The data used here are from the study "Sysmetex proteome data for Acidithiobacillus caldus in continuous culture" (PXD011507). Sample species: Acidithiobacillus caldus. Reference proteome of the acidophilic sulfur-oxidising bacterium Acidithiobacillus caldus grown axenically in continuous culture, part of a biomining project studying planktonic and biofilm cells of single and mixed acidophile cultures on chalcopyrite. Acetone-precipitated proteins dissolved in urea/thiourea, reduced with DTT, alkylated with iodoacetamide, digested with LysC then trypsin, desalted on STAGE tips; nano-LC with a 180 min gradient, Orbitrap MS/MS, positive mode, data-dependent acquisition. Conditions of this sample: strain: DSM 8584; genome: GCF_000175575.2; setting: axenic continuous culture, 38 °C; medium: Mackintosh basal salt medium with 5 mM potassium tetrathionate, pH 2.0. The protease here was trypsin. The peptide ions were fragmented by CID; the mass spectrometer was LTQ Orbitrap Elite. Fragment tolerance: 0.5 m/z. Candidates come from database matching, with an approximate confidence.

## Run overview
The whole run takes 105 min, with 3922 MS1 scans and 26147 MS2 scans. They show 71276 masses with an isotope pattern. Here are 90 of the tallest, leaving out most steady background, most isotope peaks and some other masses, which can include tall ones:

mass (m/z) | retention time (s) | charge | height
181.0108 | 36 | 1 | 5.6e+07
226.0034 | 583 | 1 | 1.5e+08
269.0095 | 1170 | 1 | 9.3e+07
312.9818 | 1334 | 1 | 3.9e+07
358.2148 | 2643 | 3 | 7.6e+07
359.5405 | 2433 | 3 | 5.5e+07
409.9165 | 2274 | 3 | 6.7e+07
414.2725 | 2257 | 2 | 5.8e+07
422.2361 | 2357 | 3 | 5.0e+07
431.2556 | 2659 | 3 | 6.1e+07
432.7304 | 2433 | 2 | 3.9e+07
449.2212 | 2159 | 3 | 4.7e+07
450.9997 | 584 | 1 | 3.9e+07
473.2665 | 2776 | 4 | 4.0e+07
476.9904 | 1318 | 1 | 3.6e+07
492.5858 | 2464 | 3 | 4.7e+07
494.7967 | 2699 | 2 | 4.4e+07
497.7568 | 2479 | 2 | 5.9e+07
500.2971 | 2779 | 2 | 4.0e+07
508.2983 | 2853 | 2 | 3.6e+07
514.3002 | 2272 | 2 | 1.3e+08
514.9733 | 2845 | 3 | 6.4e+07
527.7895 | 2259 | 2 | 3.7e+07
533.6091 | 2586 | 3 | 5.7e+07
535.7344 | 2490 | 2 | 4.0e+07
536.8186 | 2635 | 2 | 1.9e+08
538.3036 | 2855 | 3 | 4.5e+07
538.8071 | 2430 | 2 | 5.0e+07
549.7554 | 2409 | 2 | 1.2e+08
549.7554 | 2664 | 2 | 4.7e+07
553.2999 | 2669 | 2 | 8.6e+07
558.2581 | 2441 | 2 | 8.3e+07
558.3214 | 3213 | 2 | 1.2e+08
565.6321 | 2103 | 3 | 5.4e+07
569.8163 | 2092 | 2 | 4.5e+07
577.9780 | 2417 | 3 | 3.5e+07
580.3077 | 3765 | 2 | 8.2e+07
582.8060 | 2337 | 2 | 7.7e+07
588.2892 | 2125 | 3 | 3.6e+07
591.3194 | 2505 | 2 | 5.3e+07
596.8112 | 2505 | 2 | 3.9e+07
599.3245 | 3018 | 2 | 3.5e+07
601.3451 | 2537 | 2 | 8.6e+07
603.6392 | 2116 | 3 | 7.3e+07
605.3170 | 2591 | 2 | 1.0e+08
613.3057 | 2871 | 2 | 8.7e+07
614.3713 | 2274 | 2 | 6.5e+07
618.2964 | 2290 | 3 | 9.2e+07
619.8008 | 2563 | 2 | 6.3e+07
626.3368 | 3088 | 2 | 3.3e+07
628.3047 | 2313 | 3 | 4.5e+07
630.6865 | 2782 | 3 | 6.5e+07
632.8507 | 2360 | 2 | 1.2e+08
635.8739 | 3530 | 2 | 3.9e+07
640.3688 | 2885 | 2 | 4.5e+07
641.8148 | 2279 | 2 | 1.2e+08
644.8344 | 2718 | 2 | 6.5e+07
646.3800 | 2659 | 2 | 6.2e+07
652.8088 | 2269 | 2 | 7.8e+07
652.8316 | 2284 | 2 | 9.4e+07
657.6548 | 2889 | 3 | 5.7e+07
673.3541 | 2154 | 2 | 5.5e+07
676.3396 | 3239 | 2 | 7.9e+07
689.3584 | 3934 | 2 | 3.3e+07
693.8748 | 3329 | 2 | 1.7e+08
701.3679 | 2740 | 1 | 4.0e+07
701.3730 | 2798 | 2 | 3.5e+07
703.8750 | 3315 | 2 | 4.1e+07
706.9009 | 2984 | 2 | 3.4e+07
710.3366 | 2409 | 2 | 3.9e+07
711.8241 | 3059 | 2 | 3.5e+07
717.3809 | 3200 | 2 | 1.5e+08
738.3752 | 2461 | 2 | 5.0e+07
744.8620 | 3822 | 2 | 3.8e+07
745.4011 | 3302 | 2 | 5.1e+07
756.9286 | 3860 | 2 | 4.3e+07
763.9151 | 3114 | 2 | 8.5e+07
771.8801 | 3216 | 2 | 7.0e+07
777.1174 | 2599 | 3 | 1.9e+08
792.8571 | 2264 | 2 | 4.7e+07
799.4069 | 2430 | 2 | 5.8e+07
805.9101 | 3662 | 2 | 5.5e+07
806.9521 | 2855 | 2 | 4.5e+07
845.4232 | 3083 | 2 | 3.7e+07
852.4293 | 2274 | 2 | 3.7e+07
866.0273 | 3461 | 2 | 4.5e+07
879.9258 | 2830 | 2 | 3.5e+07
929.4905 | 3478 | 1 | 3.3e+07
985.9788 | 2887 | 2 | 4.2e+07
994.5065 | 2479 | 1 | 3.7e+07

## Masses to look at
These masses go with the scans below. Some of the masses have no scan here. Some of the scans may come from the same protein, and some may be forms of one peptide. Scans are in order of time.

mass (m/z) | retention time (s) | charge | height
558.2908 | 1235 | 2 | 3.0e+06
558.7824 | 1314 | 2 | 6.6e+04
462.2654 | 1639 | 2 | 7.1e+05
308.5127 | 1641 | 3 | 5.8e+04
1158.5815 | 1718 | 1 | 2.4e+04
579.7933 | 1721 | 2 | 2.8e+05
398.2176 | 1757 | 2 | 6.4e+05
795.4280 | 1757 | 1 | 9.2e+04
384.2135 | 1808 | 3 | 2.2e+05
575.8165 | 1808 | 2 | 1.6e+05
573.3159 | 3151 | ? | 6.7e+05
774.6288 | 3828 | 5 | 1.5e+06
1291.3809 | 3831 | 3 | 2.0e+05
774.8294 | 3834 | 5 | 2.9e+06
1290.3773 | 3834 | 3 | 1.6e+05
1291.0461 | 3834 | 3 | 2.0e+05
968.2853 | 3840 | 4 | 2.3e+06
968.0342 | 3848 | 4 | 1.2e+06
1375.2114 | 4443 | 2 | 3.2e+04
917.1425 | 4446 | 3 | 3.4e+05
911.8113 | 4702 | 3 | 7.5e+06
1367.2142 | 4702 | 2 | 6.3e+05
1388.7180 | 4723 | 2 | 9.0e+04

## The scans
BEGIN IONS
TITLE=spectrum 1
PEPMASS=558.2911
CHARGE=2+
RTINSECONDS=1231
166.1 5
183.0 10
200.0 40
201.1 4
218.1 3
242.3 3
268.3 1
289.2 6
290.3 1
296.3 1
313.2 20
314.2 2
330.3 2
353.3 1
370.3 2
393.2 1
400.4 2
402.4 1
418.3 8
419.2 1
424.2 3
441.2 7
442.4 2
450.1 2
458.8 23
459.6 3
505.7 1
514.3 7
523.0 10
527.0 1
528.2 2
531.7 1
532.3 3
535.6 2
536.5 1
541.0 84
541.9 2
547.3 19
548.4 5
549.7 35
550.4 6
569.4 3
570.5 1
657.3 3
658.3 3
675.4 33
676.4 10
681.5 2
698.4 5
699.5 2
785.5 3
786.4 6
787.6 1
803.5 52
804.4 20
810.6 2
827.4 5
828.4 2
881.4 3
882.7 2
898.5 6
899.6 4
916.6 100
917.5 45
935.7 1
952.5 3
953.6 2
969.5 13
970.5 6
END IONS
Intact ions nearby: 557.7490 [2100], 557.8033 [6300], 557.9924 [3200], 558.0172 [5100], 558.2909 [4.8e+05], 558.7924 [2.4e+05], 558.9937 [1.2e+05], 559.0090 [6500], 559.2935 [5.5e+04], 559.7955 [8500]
Identified fragments:
- 218.1: y2 +AK
- 289.2: y3 +A
- 418.3: y4 +E
- 547.3: y5 +E
- 675.4: y6 +Q
- 803.5: y7 +Q
- 916.6: y8 +L
- 458.8: y8^2
- 523.0: y9^2 +Q
- 200.0: b2 +AQ
- 313.2: b3 +L
- 441.2: b4 +Q
- 569.4: b5 +Q
- 698.4: b6 +E
- 827.4: b7 +E
- 969.5: b9 +AA
- 657.3: y6-H2O
- 785.5: y7-H2O
- 786.4: y7-NH3
- 183.0: b2-NH3
- 424.2: b4-NH3
- 881.4: b8-NH3
- 952.5: b9-NH3
- 549.7: precursor-H2O^2
- 419.2: y4 isotope
- 442.4: b4 isotope
- 548.4: y5 isotope
- 570.5: b5 isotope
- 676.4: y6 isotope
- 699.5: b6 isotope
- 787.6: y7-NH3 isotope
- 804.4: y7 isotope
- 828.4: b7 isotope
- 917.5: y8 isotope
- 953.6: b9-NH3 isotope
- 970.5: b9 isotope
Match: AQLQQEEAAK
Confidence: 0.99
From: peptidylprolyl isomerase (BAE30_05410, A0A1E7YXN6)

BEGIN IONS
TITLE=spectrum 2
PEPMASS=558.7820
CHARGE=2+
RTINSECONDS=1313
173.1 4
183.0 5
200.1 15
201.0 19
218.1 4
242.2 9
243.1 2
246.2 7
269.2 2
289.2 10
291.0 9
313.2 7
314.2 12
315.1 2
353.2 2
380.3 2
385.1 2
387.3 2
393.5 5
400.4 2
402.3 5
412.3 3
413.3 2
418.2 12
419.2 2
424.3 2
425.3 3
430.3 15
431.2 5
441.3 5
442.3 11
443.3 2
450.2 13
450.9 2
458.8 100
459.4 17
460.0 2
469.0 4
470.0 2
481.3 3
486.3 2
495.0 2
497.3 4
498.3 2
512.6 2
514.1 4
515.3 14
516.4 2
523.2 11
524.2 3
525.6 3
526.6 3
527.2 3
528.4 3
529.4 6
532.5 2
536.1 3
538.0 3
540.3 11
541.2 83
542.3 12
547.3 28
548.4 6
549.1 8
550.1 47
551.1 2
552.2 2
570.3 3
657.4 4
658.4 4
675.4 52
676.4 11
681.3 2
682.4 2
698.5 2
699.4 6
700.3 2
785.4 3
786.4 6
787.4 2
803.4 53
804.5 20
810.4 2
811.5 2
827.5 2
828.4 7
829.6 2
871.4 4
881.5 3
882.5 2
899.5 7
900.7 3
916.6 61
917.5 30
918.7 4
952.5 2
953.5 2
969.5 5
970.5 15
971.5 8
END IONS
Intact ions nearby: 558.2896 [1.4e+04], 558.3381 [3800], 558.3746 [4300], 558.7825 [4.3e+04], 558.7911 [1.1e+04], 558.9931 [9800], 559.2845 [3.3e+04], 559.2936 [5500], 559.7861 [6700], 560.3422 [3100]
Against scan 1, the neutral mass is about 0.98 Da heavier. Recurring here: scan 1's y3, y4, y5, y6, y7, y8, y8^2 and y9^2.
Identified fragments:
- 218.1: y2 +AK
- 289.2: y3 +A
- 418.2: y4 +E
- 547.3: y5 +E
- 675.4: y6 +Q
- 803.4: y7 +Q
- 916.6: y8 +L
- 458.8: y8^2
- 523.2: y9^2 +Q[+0.9840]
- 201.0: b2 +AQ[+0.9840]
- 314.2: b3 +L
- 442.3: b4 +Q
- 570.3: b5 +Q
- 699.4: b6 +E
- 828.4: b7 +E
- 970.5: b9 +AA
- 200.1: y2-H2O
- 529.4: y5-H2O
- 657.4: y6-H2O
- 658.4: y6-NH3
- 785.4: y7-H2O
- 786.4: y7-NH3
- 183.0: b2-H2O
- 424.3: b4-H2O
- 425.3: b4-NH3
- 881.5: b8-H2O
- 952.5: b9-H2O
- 173.1: a2
- 871.4: a8
- 550.1: precursor-H2O^2
- 419.2: y4 isotope
- 443.3: b4 isotope
- 548.4: y5 isotope
- 676.4: y6 isotope
- 700.3: b6 isotope
- 787.4: y7-NH3 isotope
- 804.5: y7 isotope
- 917.5: y8 isotope
- 971.5: b9 isotope
Match: AQ[+0.9840]LQQEEAAK
Confidence: 0.95
From: peptidylprolyl isomerase (BAE30_05410, A0A1E7YXN6)

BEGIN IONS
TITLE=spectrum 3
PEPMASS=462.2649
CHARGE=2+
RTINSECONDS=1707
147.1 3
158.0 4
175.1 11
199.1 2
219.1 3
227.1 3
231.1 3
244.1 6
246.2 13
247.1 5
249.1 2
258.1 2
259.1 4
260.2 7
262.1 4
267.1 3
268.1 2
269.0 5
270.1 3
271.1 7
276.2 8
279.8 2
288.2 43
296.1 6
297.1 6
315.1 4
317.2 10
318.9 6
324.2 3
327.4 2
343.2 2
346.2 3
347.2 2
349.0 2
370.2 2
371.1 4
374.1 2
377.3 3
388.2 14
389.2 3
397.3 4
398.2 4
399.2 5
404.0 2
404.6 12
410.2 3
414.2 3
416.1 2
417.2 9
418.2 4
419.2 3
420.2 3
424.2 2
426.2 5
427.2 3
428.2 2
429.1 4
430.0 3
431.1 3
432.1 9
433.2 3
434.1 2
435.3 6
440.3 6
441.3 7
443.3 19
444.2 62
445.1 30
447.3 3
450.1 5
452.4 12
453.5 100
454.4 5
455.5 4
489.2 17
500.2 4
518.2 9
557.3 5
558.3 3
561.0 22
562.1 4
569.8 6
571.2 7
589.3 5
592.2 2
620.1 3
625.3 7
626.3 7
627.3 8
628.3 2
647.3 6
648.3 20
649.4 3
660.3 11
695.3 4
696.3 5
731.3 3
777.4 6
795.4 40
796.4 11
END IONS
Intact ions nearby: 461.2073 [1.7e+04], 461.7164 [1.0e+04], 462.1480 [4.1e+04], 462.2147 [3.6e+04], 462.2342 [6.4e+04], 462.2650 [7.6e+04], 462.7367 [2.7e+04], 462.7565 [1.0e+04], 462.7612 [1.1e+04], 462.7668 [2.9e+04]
Identified fragments:
- 147.1: y1 +K
- 795.4: y7
- 443.3: y4-NH3
- 346.2: b3-NH3
- 648.3: y6 or b6
- 453.5: precursor-H2O^2
- 796.4: y7 isotope
Match: KFSTLAEK
Confidence: 0.95
From: peptidylprolyl isomerase (BAE30_05410, A0A1E7YXN6)

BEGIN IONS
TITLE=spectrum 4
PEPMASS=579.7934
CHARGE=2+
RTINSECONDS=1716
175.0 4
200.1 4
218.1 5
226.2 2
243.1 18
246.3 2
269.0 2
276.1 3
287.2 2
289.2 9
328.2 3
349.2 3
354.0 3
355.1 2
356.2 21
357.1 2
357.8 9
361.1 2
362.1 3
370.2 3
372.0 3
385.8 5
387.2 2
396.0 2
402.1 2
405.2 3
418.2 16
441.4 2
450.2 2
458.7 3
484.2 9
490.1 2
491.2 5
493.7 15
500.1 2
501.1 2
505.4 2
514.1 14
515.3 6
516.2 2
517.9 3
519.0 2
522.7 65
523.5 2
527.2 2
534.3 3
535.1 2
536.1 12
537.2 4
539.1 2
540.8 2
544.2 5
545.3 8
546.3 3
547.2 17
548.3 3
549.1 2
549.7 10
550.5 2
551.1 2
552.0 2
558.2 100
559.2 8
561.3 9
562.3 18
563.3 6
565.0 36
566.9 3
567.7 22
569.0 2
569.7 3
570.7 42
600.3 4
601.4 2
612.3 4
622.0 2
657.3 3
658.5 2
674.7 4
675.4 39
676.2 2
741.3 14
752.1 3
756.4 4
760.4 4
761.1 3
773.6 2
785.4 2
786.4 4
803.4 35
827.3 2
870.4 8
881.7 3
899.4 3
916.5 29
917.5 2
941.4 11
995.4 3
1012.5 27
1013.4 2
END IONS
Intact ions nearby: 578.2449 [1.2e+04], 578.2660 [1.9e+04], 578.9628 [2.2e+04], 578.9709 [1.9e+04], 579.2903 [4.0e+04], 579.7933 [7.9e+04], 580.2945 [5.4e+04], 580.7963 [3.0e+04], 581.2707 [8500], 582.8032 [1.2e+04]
Against scan 1, the neutral mass is about 43.00 Da heavier. Recurring here: that scan's y2, y3, y4, y5, y6, y7, y8 and y9^2. Shifted by that mass: that scan's b2 to 243.1, b3 to 356.2, b4 to 484.2, b5 to 612.3, b6 to 741.3.
Identified fragments:
- 218.1: y2 +AK
- 289.2: y3 +A
- 418.2: y4 +E
- 547.2: y5 +E
- 675.4: y6 +Q
- 803.4: y7 +Q
- 916.5: y8 +L
- 522.7: y9^2 +Q
- 243.1: b2 +[+43.0058]-AQ
- 356.2: b3 +L
- 484.2: b4 +Q
- 612.3: b5 +Q
- 741.3: b6 +E
- 870.4: b7 +E
- 941.4: b8 +A
- 1012.5: b9 +A
- 657.3: y6-H2O
- 785.4: y7-H2O
- 786.4: y7-NH3
- 899.4: y8-NH3
- 995.4: b9-NH3
- 328.2: a3
- 570.7: precursor-H2O^2
- 357.1: b3 isotope
- 548.3: y5 isotope
- 676.2: y6 isotope
- 917.5: y8 isotope
- 1013.4: b9 isotope
Match: [+43.0058]-AQLQQEEAAK
Confidence: 0.90
From: peptidylprolyl isomerase (BAE30_05410, A0A1E7YXN6)

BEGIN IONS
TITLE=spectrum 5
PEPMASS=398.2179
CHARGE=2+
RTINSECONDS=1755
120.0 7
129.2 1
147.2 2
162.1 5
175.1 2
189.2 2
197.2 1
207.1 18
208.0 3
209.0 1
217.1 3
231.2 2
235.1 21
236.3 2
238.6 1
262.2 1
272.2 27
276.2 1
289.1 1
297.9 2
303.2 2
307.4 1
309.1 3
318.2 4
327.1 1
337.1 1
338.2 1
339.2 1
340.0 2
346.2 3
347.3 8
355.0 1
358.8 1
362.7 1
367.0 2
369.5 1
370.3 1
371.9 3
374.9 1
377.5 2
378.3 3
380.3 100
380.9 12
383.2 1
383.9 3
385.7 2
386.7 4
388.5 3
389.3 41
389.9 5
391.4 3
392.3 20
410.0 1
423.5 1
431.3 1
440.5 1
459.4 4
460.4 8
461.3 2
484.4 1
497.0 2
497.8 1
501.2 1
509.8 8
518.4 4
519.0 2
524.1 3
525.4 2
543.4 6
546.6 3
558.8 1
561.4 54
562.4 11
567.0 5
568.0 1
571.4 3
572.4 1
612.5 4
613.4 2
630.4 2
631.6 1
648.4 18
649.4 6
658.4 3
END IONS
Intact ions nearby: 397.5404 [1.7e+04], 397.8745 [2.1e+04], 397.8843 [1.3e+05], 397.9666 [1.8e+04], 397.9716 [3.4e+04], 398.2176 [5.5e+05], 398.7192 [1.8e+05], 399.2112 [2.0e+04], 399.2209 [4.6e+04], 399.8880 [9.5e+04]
Identified fragments:
- 347.3: y3 +AEK
- 460.4: y4 +L
- 561.4: y5 +T
- 648.4: y6 +S
- 235.1: b2 +FS
- 649.4: b6
- 543.4: y5-H2O
- 272.2: y5-H2O^2
- 630.4: y6-H2O
- 217.1: b2-H2O
- 318.2: b3-H2O
- 207.1: a2
- 389.3: precursor-H2O^2
- 461.3: y4 isotope
- 562.4: y5 isotope
- 631.6: y6-H2O isotope
Match: FSTLAEK
Confidence: 0.99
From: peptidylprolyl isomerase (BAE30_05410, A0A1E7YXN6)

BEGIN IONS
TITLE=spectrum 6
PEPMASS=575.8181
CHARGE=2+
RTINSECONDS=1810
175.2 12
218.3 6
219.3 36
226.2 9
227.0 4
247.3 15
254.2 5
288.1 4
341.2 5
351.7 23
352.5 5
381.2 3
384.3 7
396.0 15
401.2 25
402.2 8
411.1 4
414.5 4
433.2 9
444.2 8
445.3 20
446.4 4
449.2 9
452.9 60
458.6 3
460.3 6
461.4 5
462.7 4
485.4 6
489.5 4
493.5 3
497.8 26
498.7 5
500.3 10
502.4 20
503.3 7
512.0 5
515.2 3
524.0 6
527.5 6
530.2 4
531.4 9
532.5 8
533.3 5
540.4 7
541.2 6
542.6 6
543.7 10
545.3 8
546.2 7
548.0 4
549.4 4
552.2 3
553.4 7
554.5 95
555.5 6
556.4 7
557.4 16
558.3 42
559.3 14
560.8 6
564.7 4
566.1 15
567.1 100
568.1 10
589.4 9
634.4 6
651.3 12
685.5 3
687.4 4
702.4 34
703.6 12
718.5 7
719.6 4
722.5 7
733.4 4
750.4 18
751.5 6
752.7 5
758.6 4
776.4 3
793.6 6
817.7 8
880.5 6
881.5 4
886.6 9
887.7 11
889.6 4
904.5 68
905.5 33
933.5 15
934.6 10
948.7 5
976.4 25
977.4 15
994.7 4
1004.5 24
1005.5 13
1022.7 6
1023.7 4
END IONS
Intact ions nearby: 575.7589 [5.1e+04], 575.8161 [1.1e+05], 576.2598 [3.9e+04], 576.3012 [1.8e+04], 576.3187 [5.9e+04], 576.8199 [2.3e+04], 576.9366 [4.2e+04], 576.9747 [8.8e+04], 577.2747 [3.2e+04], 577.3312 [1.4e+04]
Identified fragments:
- 218.3: y2 +AK
- 433.2: y4 +SQ
- 589.4: y5 +R
- 702.4: y6 +L
- 351.7: y6^2
- 904.5: y8 +SD
- 452.9: y8^2
- 502.4: y9^2 +V
- 247.3: b2 +FV
- 449.2: b4 +SD
- 718.5: b6 +LR
- 933.5: b8 +SQ
- 1004.5: b9 +A
- 219.3: a2
- 567.1: precursor-H2O^2
- 703.6: y6 isotope
- 719.6: b6 isotope
- 905.5: y8 isotope
- 934.6: b8 isotope
- 1005.5: b9 isotope
Match: FVSDLRSQAK
Confidence: 0.95
From: peptidylprolyl isomerase (BAE30_05410, A0A1E7YXN6)

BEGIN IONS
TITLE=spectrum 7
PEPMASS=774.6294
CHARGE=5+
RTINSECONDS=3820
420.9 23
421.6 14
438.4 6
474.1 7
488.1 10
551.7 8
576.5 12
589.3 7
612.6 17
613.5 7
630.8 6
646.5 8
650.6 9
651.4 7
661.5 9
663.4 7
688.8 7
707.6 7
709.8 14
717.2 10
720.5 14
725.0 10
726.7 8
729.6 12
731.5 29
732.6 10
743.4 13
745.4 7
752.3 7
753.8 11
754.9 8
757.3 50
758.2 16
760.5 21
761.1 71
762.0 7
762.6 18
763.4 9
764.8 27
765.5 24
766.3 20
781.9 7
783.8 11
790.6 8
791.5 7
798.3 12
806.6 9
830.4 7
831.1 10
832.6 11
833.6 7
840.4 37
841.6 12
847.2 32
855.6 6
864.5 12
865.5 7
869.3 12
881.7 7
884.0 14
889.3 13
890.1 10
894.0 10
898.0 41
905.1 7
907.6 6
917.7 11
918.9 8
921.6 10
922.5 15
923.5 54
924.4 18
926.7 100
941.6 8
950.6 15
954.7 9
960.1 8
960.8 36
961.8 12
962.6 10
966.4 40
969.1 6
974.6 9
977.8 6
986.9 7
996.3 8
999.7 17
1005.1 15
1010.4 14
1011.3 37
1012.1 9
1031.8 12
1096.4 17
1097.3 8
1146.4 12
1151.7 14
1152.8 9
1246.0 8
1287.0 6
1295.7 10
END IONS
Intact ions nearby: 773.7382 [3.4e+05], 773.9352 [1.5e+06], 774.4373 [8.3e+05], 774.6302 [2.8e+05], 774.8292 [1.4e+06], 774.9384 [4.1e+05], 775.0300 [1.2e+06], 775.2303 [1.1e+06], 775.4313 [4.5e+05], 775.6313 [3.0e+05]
Identified fragments:
- 646.5: y6
- 743.4: y7 +P
- 840.4: y8 +P
- 420.9: y8^2
- 941.6: y9 +T
- 1151.7: y11 +PL
- 576.5: y11^2
- 790.6: y15^2
- 960.8: y18^2 +IEV
- 847.2: y23^3
- 438.4: b9^2
- 974.6: b10 +V
- 488.1: b10^2
- 1031.8: b19^2
- 1096.4: b20^2 +E
- 1295.7: b24^2
- 760.5: b8-H2O
- 923.5: y25^3 or y9-H2O
- 841.6: y8 isotope
- 1152.8: y11 isotope
Match: APIDKPVGPVQTQFGYHIIEVQATKPLTPPPLSAMK
Confidence: 0.99
From: peptidylprolyl isomerase (BAE30_05410, A0A1E7YXN6)

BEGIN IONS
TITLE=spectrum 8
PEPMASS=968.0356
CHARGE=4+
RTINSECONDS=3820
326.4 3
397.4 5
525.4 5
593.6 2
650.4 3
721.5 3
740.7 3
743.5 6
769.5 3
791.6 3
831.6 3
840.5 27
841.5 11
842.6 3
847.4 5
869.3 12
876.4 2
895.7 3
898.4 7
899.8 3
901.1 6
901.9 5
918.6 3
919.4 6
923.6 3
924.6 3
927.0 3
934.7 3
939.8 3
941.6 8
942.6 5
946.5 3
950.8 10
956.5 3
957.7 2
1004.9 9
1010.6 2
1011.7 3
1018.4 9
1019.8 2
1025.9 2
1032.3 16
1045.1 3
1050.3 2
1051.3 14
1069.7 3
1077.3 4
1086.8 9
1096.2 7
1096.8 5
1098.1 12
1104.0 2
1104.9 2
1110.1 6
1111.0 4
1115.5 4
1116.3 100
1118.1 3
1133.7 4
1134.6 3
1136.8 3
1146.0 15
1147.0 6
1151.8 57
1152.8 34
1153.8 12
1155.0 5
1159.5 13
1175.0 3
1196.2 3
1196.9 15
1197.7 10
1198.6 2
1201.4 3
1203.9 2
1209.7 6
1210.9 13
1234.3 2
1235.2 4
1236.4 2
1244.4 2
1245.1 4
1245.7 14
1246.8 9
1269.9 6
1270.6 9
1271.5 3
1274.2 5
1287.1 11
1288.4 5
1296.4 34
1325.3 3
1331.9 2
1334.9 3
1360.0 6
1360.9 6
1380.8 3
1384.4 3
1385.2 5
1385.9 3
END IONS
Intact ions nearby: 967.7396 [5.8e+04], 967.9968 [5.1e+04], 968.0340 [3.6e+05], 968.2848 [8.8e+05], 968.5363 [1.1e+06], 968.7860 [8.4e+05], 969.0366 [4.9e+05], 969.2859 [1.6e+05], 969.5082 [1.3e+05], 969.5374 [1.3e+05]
Same neutral mass as scan 7, at another charge and at about the same time. The peaks in common include that scan's y7, y8, y9 and y11.
Identified fragments:
- 743.5: y7
- 840.5: y8 +P
- 941.6: y9 +T
- 1151.8: y11 +PL
- 1380.8: y13 +TK
- 1269.9: y23^2
- 1384.4: y25^2 +TQ
- 397.4: b4
- 525.4: b5 +K
- 721.5: b7 +PV
- 1203.9: b12
- 1331.9: b13 +Q
- 1146.0: b21^2
- 841.5: y8 isotope
- 942.6: y9 isotope
- 1152.8: y11 isotope
Match: APIDKPVGPVQTQFGYHIIEVQATKPLTPPPLSAMK
Confidence: 0.99
From: peptidylprolyl isomerase (BAE30_05410, A0A1E7YXN6)

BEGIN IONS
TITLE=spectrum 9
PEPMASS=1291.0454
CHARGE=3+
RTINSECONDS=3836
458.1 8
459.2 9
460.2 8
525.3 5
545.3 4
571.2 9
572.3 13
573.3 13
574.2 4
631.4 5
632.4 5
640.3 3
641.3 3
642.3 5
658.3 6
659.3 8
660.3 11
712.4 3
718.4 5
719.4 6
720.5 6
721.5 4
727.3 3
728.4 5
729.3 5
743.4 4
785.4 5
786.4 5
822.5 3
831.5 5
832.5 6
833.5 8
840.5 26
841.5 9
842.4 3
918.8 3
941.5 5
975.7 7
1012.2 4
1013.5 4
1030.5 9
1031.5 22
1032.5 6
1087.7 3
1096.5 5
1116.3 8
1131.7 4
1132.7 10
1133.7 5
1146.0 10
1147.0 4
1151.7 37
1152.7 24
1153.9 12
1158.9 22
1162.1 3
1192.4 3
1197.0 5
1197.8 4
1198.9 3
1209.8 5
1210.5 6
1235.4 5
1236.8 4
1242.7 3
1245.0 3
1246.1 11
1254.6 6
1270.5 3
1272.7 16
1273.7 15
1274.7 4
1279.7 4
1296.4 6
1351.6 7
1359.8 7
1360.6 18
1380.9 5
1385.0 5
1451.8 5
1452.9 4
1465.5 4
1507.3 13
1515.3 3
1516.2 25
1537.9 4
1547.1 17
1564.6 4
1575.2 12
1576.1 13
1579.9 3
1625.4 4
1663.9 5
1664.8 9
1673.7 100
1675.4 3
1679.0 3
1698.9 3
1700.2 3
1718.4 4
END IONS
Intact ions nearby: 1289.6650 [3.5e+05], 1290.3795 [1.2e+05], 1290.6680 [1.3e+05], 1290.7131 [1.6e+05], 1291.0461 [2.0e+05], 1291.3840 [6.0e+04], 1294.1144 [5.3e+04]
Identified fragments:
- 743.4: y7
- 840.5: y8 +P
- 941.5: y9 +T
- 1151.7: y11 +PL
- 1279.7: y12 +K
- 1380.9: y13 +T
- 1579.9: y15 +QA
- 1679.0: y16 +V
- 1547.1: y28^2
- 1575.2: y29^2 +G
- 1673.7: y31^2 +PV
- 525.3: b5
- 975.7: b18^2
- 1096.5: b20^2 +IE
- 1246.1: b23^2 +VQA
- 1296.4: b24^2 +T
- 1360.6: b25^2 +K
- 1465.5: b27^2 +PL
- 1516.2: b28^2 +T
- 1564.6: b29^2 +P
- 822.5: y8-H2O
- 1146.0: b21^2 or b32^3
- 1158.9: y32^3 or y21-H2O^2
- 841.5: y8 isotope
- 1152.7: y11 isotope
Match: APIDKPVGPVQTQ[+0.9840]FGYHIIEVQATKPLTPPPLSAMK isolated at M+1
Confidence: 0.55
Next best: APIDKPVGPVQ[+0.9840]TQFGYHIIEVQATKPLTPPPLSAMK isolated at M+1 0.25; APIDKPVGPVQTQFGYHIIEVQATKPLTPPPLSAMK isolated at M+2 0.05
The extra dalton could be deamidation or an isotope peak.
From: peptidylprolyl isomerase (BAE30_05410, A0A1E7YXN6)

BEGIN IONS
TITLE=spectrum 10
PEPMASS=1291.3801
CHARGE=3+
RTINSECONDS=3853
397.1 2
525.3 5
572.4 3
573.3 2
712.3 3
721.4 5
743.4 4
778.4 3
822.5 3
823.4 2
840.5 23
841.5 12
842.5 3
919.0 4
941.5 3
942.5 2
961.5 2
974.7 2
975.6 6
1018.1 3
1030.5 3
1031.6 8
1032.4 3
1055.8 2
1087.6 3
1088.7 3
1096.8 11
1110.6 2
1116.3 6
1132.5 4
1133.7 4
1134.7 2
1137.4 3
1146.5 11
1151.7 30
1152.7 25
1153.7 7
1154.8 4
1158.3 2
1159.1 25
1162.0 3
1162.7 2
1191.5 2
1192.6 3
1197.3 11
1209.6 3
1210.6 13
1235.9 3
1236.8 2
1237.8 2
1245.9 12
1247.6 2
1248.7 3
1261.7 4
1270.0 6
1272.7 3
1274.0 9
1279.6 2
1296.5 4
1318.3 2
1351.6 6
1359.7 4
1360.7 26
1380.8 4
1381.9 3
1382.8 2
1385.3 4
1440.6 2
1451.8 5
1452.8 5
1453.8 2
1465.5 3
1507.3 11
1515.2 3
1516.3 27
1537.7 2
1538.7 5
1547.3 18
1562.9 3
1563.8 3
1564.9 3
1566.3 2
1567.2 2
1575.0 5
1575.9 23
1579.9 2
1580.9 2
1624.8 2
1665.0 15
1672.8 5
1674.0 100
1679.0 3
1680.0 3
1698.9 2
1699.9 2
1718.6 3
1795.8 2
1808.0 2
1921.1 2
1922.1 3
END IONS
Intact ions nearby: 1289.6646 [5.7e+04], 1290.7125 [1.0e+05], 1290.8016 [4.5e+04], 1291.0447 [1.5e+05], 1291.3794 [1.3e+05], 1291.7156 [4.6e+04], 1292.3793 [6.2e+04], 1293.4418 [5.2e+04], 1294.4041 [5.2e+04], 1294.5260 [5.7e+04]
Identified fragments:
- 743.4: y7
- 840.5: y8 +P
- 941.5: y9 +T
- 1151.7: y11 +PL
- 1279.6: y12 +K
- 1380.8: y13 +T
- 1451.8: y14 +A
- 1579.9: y15 +Q
- 1679.0: y16 +V
- 1921.1: y18 +IE
- 1575.0: y29^2
- 397.1: b4
- 525.3: b5 +K
- 721.4: b7 +PV
- 778.4: b8 +G
- 974.7: b10 +PV
- 1698.9: b16
- 1209.6: b22^2
- 822.5: y8-H2O
- 1562.9: y15-NH3
- 1159.1: y21-NH3^2 or y21-H2O^2
- 841.5: y8 isotope
- 942.5: y9 isotope
- 1152.7: y11 isotope
- 1381.9: y13 isotope
- 1452.8: y14 isotope
- 1580.9: y15 isotope
- 1680.0: y16 isotope
- 1699.9: b16 isotope
- 1922.1: y18 isotope
Match: APIDKPVGPVQTQFGYHIIEVQATKPLTPPPLSAMK isolated at M+3
Confidence: 0.95
From: peptidylprolyl isomerase (BAE30_05410, A0A1E7YXN6)

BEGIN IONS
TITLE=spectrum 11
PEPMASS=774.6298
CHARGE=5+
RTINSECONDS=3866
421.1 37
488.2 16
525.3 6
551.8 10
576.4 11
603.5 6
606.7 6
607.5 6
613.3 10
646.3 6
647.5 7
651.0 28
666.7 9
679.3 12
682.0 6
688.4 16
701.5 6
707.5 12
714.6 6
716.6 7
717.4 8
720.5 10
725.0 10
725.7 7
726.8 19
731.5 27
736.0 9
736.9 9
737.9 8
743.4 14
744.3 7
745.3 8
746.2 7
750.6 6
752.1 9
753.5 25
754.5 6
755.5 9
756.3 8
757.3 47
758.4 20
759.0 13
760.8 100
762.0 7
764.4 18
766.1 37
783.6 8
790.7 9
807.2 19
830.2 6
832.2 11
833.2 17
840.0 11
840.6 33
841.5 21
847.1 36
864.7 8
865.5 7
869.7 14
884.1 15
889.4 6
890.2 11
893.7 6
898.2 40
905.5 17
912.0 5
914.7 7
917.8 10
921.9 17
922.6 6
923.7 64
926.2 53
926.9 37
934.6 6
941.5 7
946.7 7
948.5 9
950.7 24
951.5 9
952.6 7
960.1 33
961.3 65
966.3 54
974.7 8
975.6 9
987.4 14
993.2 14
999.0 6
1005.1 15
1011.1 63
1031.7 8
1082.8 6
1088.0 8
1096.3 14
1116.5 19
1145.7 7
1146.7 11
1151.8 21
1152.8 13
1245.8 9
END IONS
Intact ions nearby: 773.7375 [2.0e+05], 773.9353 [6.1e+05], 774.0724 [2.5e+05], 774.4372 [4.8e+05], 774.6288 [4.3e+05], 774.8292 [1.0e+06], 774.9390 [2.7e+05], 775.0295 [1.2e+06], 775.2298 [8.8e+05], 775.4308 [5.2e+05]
The same neutral mass as scan 8, at another charge. Recurring here: scan 8's b5, y7, y8, y9 and y11.
Identified fragments:
- 646.3: y6
- 743.4: y7 +P
- 840.6: y8 +P
- 421.1: y8^2
- 941.5: y9 +T
- 1151.8: y11 +PL
- 576.4: y11^2
- 961.3: y18^2
- 847.1: y23^3
- 525.3: b5
- 974.7: b10
- 551.8: b11^2 +Q
- 1096.3: b20^2
- 966.3: y26^3 or b18-H2O^2
- 744.3: y7 isotope
- 841.5: y8 isotope
- 1152.8: y11 isotope
Match: APIDKPVGPVQTQFGYHIIEVQATKPLTPPPLSAMK
Confidence: 0.99
From: peptidylprolyl isomerase (BAE30_05410, A0A1E7YXN6)

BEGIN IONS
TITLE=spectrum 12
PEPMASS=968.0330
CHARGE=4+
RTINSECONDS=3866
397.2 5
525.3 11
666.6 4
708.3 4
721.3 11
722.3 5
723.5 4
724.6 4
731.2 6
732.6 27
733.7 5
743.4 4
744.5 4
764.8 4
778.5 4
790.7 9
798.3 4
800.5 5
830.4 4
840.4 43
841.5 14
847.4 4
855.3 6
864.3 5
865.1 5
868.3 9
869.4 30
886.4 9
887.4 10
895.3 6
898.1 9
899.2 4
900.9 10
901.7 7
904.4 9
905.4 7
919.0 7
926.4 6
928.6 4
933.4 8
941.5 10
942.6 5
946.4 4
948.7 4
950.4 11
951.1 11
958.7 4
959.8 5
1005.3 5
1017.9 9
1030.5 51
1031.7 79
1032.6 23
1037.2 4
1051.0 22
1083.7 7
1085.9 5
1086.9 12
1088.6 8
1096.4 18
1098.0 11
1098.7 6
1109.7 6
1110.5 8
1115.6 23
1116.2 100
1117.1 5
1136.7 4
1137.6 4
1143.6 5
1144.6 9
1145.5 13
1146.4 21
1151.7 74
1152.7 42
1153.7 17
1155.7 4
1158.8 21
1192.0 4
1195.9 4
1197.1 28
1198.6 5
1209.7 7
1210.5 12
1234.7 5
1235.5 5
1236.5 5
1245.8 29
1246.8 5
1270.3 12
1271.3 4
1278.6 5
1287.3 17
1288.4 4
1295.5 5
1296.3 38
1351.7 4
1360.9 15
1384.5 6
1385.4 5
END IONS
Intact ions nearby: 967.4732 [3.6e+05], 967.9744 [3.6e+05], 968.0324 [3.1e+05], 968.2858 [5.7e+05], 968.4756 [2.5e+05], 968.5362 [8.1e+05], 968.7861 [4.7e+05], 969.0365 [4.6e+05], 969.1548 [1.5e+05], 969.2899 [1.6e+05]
Same neutral mass as scan 7, in a different charge state. Shared peaks include scan 7's b19^2, b20^2, y7, y8, y9, y11 and y15^2.
Identified fragments:
- 743.4: y7
- 840.4: y8 +P
- 941.5: y9 +T
- 1151.7: y11 +PL
- 790.7: y15^2
- 1017.9: y19^2
- 1384.5: y25^2
- 397.2: b4
- 525.3: b5 +K
- 721.3: b7 +PV
- 778.5: b8 +G
- 1031.7: b19^2
- 1096.4: b20^2 +E
- 1209.7: b22^2 +VQ
- 1145.5: b21^2 or b32^3
- 1158.8: y21-H2O^2 or y32^3
- 722.3: b7 isotope
- 841.5: y8 isotope
- 942.6: y9 isotope
- 1152.7: y11 isotope
Match: APIDKPVGPVQTQFGYHIIEVQATKPLTPPPLSAMK
Confidence: 0.99
From: peptidylprolyl isomerase (BAE30_05410, A0A1E7YXN6)

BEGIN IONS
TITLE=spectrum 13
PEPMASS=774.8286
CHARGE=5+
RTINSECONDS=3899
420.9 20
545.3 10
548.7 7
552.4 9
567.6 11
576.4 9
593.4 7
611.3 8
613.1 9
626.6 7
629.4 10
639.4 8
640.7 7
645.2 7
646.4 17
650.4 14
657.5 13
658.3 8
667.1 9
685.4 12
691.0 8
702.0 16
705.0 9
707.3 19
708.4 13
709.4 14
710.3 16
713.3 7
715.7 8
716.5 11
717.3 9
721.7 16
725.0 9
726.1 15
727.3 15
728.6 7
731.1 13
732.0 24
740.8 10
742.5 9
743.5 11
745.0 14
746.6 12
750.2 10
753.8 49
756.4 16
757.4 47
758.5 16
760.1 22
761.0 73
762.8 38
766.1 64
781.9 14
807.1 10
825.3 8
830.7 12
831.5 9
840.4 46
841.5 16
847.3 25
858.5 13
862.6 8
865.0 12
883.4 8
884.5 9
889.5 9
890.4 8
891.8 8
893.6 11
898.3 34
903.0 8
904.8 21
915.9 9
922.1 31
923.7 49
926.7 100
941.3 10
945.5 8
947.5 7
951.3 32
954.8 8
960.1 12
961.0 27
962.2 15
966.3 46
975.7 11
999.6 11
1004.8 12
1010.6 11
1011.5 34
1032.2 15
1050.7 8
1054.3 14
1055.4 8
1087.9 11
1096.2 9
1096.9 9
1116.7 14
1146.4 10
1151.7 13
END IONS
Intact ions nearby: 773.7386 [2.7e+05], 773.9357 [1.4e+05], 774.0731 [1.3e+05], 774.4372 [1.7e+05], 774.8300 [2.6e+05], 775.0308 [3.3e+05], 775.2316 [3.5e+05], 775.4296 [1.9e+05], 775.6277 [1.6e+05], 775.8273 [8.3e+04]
Identified fragments:
- 646.4: y6
- 743.5: y7 +P
- 840.4: y8 +P
- 1151.7: y11 +PLT
- 961.0: y18^2
- 966.3: y26^3
- 1050.7: y29^3 +GPV
- 552.4: b11^2
- 667.1: b13^2 +TQ
- 975.7: b18^2
- 1032.2: b19^2 +I
- 1146.4: b21^2 +EV
- 841.5: y8 isotope
Match: APIDKPVGPVQ[+0.9840]TQFGYHIIEVQATKPLTPPPLSAMK
Confidence: 0.40
Next best: APIDKPVGPVQTQ[+0.9840]FGYHIIEVQATKPLTPPPLSAMK 0.25; APIDKPVGPVQTQFGYHIIEVQATKPLTPPPLSAMK isolated at M+1 0.20
From: peptidylprolyl isomerase (BAE30_05410, A0A1E7YXN6)

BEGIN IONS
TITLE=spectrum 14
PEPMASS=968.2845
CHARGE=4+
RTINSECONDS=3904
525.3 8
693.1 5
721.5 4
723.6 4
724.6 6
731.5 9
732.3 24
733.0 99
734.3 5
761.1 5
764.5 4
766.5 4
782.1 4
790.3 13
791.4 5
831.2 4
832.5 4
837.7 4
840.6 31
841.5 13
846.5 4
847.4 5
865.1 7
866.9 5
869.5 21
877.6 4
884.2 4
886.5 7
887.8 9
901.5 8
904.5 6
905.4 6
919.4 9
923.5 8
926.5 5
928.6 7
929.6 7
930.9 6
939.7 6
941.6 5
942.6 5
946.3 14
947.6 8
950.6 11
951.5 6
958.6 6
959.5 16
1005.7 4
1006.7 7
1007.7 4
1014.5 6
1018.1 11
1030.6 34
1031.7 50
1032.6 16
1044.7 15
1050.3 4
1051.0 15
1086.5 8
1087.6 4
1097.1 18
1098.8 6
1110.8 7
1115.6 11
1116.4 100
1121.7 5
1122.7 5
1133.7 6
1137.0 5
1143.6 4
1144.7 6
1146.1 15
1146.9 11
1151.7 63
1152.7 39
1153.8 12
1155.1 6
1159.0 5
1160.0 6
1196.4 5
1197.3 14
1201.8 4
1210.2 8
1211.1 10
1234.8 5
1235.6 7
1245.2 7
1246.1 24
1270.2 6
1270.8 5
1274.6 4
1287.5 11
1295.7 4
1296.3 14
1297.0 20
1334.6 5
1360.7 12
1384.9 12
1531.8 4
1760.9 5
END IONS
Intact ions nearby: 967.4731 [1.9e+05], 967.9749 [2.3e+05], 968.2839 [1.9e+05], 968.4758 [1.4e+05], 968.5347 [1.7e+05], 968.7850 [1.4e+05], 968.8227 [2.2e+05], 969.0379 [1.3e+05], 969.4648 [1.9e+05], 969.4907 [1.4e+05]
Identified fragments:
- 840.6: y8
- 941.6: y9 +T
- 1151.7: y11 +PL
- 1086.5: y20^2
- 1196.4: y22^2 +GY
- 1384.9: y25^2 +TQ[+0.9840]F
- 1031.7: y28^3 +PVQ
- 1116.4: y31^3 +PVG
- 1197.3: y33^3 +DK
- 525.3: b5
- 721.5: b7 +PV
- 919.4: b17^2
- 1097.1: b20^2 +IIE
- 1146.1: b21^2 +V
- 1210.2: b22^2 +Q
- 1246.1: b23^2 +A
- 1296.3: b24^2 +T
- 1360.7: b25^2 +K
- 1133.7: y11-H2O
- 731.5: b20^3 or b14-H2O^2
- 1287.5: b24-H2O^2 or b24-NH3^2
- 841.5: y8 isotope
- 1152.7: y11 isotope
Match: APIDKPVGPVQTQ[+0.9840]FGYHIIEVQATKPLTPPPLSAMK
Confidence: 0.25
Next best: APIDKPVGPVQTQFGYHIIEVQ[+0.9840]ATKPLTPPPLSAMK 0.15; APIDKPVGPVQTQFGYHIIEVQATKPLTPPPLSAMK isolated at M+1 0.10; APIDKPVGPVQ[+0.9840]TQFGYHIIEVQATKPLTPPPLSAMK 0.05
From: peptidylprolyl isomerase (BAE30_05410, A0A1E7YXN6), if the peptide is right

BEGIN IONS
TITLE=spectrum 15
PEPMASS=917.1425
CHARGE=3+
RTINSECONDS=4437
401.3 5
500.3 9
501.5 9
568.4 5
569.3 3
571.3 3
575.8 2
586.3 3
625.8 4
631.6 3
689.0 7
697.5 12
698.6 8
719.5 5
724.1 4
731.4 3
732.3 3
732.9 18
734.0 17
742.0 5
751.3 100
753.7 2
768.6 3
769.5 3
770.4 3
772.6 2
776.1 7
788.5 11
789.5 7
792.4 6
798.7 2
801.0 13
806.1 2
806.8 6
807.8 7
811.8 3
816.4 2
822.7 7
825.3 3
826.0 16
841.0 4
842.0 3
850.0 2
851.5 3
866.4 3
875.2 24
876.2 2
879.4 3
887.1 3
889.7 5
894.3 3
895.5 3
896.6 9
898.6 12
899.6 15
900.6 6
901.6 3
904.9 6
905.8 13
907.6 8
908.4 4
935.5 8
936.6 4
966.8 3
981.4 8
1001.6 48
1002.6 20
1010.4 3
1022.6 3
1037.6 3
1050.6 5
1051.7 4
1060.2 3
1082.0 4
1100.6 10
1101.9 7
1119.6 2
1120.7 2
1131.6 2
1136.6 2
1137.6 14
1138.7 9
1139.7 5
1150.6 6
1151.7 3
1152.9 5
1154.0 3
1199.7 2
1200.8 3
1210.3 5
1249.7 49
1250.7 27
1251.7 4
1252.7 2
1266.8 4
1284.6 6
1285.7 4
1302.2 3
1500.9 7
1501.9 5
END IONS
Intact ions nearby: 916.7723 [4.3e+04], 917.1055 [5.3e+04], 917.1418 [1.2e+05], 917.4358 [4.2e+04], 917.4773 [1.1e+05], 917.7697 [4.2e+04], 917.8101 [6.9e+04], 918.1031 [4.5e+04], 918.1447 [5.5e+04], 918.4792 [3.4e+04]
Identified fragments:
- 1001.6: y9
- 1100.6: y10 +V
- 1199.7: y11 +V
- 1500.9: y14 +PGM[+15.9949]
- 751.3: y14^2
- 851.5: b10
- 1037.6: b11 +W
- 1150.6: b12 +I
- 1249.7: b13 +V
- 875.2: b18^2
- 1002.6: y9 isotope
- 1151.7: b12 isotope
- 1250.7: b13 isotope
- 1501.9: y14 isotope
Match: ASAAHGGELGWIVPGM[+15.9949]VVPPFAEAIEK
Confidence: 0.90
From: peptidylprolyl isomerase (BAE30_05410, A0A1E7YXN6)

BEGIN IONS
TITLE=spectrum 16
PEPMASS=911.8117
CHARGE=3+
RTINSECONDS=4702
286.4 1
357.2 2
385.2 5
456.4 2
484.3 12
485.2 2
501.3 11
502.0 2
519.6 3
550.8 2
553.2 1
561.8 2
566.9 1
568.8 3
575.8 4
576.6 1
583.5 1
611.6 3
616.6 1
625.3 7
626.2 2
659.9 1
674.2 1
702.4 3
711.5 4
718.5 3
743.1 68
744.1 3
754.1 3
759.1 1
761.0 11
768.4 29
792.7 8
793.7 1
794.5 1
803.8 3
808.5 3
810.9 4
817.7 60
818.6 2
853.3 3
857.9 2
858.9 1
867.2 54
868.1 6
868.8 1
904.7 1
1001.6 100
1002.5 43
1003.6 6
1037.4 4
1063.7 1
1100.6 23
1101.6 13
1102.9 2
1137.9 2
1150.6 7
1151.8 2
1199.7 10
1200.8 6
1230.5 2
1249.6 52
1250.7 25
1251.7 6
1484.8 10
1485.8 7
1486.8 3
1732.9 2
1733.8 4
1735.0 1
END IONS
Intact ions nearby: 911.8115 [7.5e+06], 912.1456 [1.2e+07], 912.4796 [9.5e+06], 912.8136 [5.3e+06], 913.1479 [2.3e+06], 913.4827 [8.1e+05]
Against scan 15, this peptide measures about 15.99 Da lighter. Shared peaks include that scan's b11, b12, b13, y9, y10 and y11. Shifted by that mass, divided by the ion's charge: that scan's b18^2 to 867.2, y14 to 1484.8, y14^2 to 743.1.
Identified fragments:
- 1001.6: y9
- 501.3: y9^2
- 1100.6: y10 +V
- 1199.7: y11 +V
- 1484.8: y14 +PGM
- 743.1: y14^2
- 792.7: y15^2 +V
- 1037.4: b11
- 1150.6: b12 +I
- 575.8: b12^2
- 1249.6: b13 +V
- 625.3: b13^2
- 702.4: b15^2 +PG
- 817.7: b17^2 +MV
- 1732.9: b18 +V
- 867.2: b18^2
- 808.5: b17-H2O^2
- 1002.5: y9 isotope
- 1101.6: y10 isotope
- 1200.8: y11 isotope
- 1250.7: b13 isotope
- 1485.8: y14 isotope
Match: ASAAHGGELGWIVPGMVVPPFAEAIEK
Confidence: 0.90
From: peptidylprolyl isomerase (BAE30_05410, A0A1E7YXN6)

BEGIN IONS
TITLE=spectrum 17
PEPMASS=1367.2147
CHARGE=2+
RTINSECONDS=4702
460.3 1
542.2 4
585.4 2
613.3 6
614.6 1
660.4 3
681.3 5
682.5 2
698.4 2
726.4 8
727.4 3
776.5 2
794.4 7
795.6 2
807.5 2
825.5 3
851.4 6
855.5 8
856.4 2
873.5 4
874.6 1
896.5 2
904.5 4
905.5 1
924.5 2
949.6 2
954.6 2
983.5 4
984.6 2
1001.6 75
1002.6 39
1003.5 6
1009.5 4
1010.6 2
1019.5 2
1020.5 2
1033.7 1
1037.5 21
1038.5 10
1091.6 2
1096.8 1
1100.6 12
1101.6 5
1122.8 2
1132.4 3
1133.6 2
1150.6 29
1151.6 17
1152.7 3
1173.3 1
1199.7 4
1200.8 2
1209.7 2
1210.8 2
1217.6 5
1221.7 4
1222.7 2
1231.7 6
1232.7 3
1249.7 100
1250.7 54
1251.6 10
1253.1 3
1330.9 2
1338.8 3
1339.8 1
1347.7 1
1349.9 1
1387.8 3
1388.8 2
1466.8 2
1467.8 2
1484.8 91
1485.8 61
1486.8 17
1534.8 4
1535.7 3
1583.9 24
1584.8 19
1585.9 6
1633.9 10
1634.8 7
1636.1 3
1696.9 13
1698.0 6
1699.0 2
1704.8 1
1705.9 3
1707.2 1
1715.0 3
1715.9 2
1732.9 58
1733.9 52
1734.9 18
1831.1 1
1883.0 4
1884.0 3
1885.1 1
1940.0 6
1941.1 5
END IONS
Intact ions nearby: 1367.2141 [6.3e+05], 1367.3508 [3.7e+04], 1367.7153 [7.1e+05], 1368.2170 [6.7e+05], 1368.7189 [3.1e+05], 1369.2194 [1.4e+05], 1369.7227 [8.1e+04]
The same neutral mass as scan 16, in a different charge state and at about the same time. Shared peaks include scan 16's b11, b12, b13, b18, y9, y10, y11 and y14.
Identified fragments:
- 460.3: y4
- 660.4: y6 +AE
- 807.5: y7 +F
- 904.5: y8 +P
- 1001.6: y9 +P
- 1100.6: y10 +V
- 1199.7: y11 +V
- 1387.8: y13 +GM
- 1484.8: y14 +P
- 1583.9: y15 +V
- 1696.9: y16 +I
- 1883.0: y17 +W
- 1940.0: y18 +G
- 1091.6: y20^2 +EL
- 681.3: b8
- 794.4: b9 +L
- 851.4: b10 +G
- 1037.5: b11 +W
- 1150.6: b12 +I
- 1249.7: b13 +V
- 1534.8: b16 +PGM
- 1633.9: b17 +V
- 1732.9: b18 +V
- 983.5: y9-H2O
- 1466.8: y14-H2O
- 1019.5: b11-H2O
- 1020.5: b11-NH3
- 1231.7: b13-H2O
- 1715.0: b18-H2O
- 1009.5: a11
- 1221.7: a13
- 682.5: b8 isotope
- 795.6: b9 isotope
- 905.5: y8 isotope
- 1002.6: y9 isotope
- 1038.5: b11 isotope
- 1101.6: y10 isotope
- 1151.6: b12 isotope
- 1200.8: y11 isotope
- 1232.7: b13-H2O isotope
- 1250.7: b13 isotope
- 1388.8: y13 isotope
- 1485.8: y14 isotope
- 1535.7: b16 isotope
- 1584.8: y15 isotope
- 1634.8: b17 isotope
- 1698.0: y16 isotope
- 1715.9: b18-H2O isotope
- 1733.9: b18 isotope
- 1884.0: y17 isotope
- 1941.1: y18 isotope
Match: ASAAHGGELGWIVPGMVVPPFAEAIEK
Confidence: 0.99
From: peptidylprolyl isomerase (BAE30_05410, A0A1E7YXN6)

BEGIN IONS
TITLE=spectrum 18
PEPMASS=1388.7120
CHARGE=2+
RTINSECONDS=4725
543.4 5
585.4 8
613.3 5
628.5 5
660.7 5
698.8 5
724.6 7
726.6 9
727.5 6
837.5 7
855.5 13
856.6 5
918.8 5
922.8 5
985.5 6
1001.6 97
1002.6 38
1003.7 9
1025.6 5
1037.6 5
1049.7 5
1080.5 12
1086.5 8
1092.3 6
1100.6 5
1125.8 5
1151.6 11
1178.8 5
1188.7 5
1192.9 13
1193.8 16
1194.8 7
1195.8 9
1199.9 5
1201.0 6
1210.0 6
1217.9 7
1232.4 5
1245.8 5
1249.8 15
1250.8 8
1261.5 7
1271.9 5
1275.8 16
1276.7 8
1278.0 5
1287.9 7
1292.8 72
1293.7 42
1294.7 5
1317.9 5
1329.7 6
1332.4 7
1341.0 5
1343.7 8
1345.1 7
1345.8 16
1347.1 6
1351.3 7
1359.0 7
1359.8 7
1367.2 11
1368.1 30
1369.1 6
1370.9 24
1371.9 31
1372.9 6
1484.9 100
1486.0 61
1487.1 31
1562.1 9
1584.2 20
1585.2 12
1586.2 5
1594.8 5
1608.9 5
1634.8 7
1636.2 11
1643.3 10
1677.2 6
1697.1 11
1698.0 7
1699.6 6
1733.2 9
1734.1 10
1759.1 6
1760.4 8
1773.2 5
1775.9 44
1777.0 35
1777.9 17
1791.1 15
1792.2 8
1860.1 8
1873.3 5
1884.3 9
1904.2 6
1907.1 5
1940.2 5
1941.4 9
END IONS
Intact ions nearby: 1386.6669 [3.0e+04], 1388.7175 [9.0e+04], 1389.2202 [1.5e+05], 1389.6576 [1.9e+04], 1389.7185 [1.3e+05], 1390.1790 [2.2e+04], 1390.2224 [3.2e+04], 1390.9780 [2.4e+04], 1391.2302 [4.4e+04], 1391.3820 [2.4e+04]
Identified fragments:
- 1001.6: y9
- 1100.6: y10 +V
- 1199.9: y11 +V
- 1484.9: y14 +PGM
- 1697.1: y16 +IV
- 1940.2: y18 +GW
- 837.5: b9
- 1080.5: b11 +GW
- 1193.8: b12 +I
- 1292.8: b13 +V
- 1775.9: b18
- 1002.6: y9 isotope
- 1194.8: b12 isotope
- 1293.7: b13 isotope
- 1486.0: y14 isotope
- 1698.0: y16 isotope
- 1777.0: b18 isotope
Match: [+43.0058]-ASAAHGGELGWIVPGMVVPPFAEAIEK
Confidence: 0.40
From: peptidylprolyl isomerase (BAE30_05410, A0A1E7YXN6), if the peptide is right

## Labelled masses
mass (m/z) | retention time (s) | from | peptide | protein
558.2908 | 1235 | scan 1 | AQLQQEEAAK | peptidylprolyl isomerase (A0A1E7YXN6)
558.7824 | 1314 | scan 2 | AQ[+0.9840]LQQEEAAK | peptidylprolyl isomerase (A0A1E7YXN6)
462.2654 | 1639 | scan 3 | KFSTLAEK | peptidylprolyl isomerase (A0A1E7YXN6)
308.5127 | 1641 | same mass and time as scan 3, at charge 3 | KFSTLAEK | peptidylprolyl isomerase (A0A1E7YXN6)
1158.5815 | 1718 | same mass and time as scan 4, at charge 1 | [+43.0058]-AQLQQEEAAK | peptidylprolyl isomerase (A0A1E7YXN6)
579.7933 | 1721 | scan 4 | [+43.0058]-AQLQQEEAAK | peptidylprolyl isomerase (A0A1E7YXN6)
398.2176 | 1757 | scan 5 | FSTLAEK | peptidylprolyl isomerase (A0A1E7YXN6)
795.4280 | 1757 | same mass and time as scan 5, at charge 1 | FSTLAEK | peptidylprolyl isomerase (A0A1E7YXN6)
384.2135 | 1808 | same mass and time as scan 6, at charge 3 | FVSDLRSQAK | peptidylprolyl isomerase (A0A1E7YXN6)
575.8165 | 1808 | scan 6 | FVSDLRSQAK | peptidylprolyl isomerase (A0A1E7YXN6)
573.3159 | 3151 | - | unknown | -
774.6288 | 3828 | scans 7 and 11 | APIDKPVGPVQTQFGYHIIEVQATKPLTPPPLSAMK | peptidylprolyl isomerase (A0A1E7YXN6)
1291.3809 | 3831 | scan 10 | APIDKPVGPVQTQFGYHIIEVQATKPLTPPPLSAMK isolated at M+3 | peptidylprolyl isomerase (A0A1E7YXN6)
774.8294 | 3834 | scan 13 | APIDKPVGPVQ[+0.9840]TQFGYHIIEVQATKPLTPPPLSAMK (modification uncertain) | peptidylprolyl isomerase (A0A1E7YXN6)
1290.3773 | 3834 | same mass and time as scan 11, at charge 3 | APIDKPVGPVQTQFGYHIIEVQATKPLTPPPLSAMK | peptidylprolyl isomerase (A0A1E7YXN6)
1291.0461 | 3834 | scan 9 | APIDKPVGPVQTQ[+0.9840]FGYHIIEVQATKPLTPPPLSAMK isolated at M+1 (uncertain) | peptidylprolyl isomerase (A0A1E7YXN6)
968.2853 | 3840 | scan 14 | APIDKPVGPVQTQ[+0.9840]FGYHIIEVQATKPLTPPPLSAMK (only a guess) | peptidylprolyl isomerase (A0A1E7YXN6), if the peptide is right
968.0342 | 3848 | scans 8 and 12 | APIDKPVGPVQTQFGYHIIEVQATKPLTPPPLSAMK | peptidylprolyl isomerase (A0A1E7YXN6)
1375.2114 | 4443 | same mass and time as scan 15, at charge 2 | ASAAHGGELGWIVPGM[+15.9949]VVPPFAEAIEK | peptidylprolyl isomerase (A0A1E7YXN6)
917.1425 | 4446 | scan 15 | ASAAHGGELGWIVPGM[+15.9949]VVPPFAEAIEK | peptidylprolyl isomerase (A0A1E7YXN6)
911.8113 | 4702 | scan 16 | ASAAHGGELGWIVPGMVVPPFAEAIEK | peptidylprolyl isomerase (A0A1E7YXN6)
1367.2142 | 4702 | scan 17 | ASAAHGGELGWIVPGMVVPPFAEAIEK | peptidylprolyl isomerase (A0A1E7YXN6)
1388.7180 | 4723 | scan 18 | [+43.0058]-ASAAHGGELGWIVPGMVVPPFAEAIEK (only a guess) | peptidylprolyl isomerase (A0A1E7YXN6), if the peptide is right

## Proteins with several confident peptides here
- Scans 1, 2, 3, 4, 5, 6, 7, 8, 9, 10, 11, 12, 13, 15, 16 and 17: 6 peptides of peptidylprolyl isomerase (BAE30_05410, A0A1E7YXN6). These scans cover residues 154-161, 167-229 and 234-253 of its 258 residues. Scans 14 and 18 may belong here too.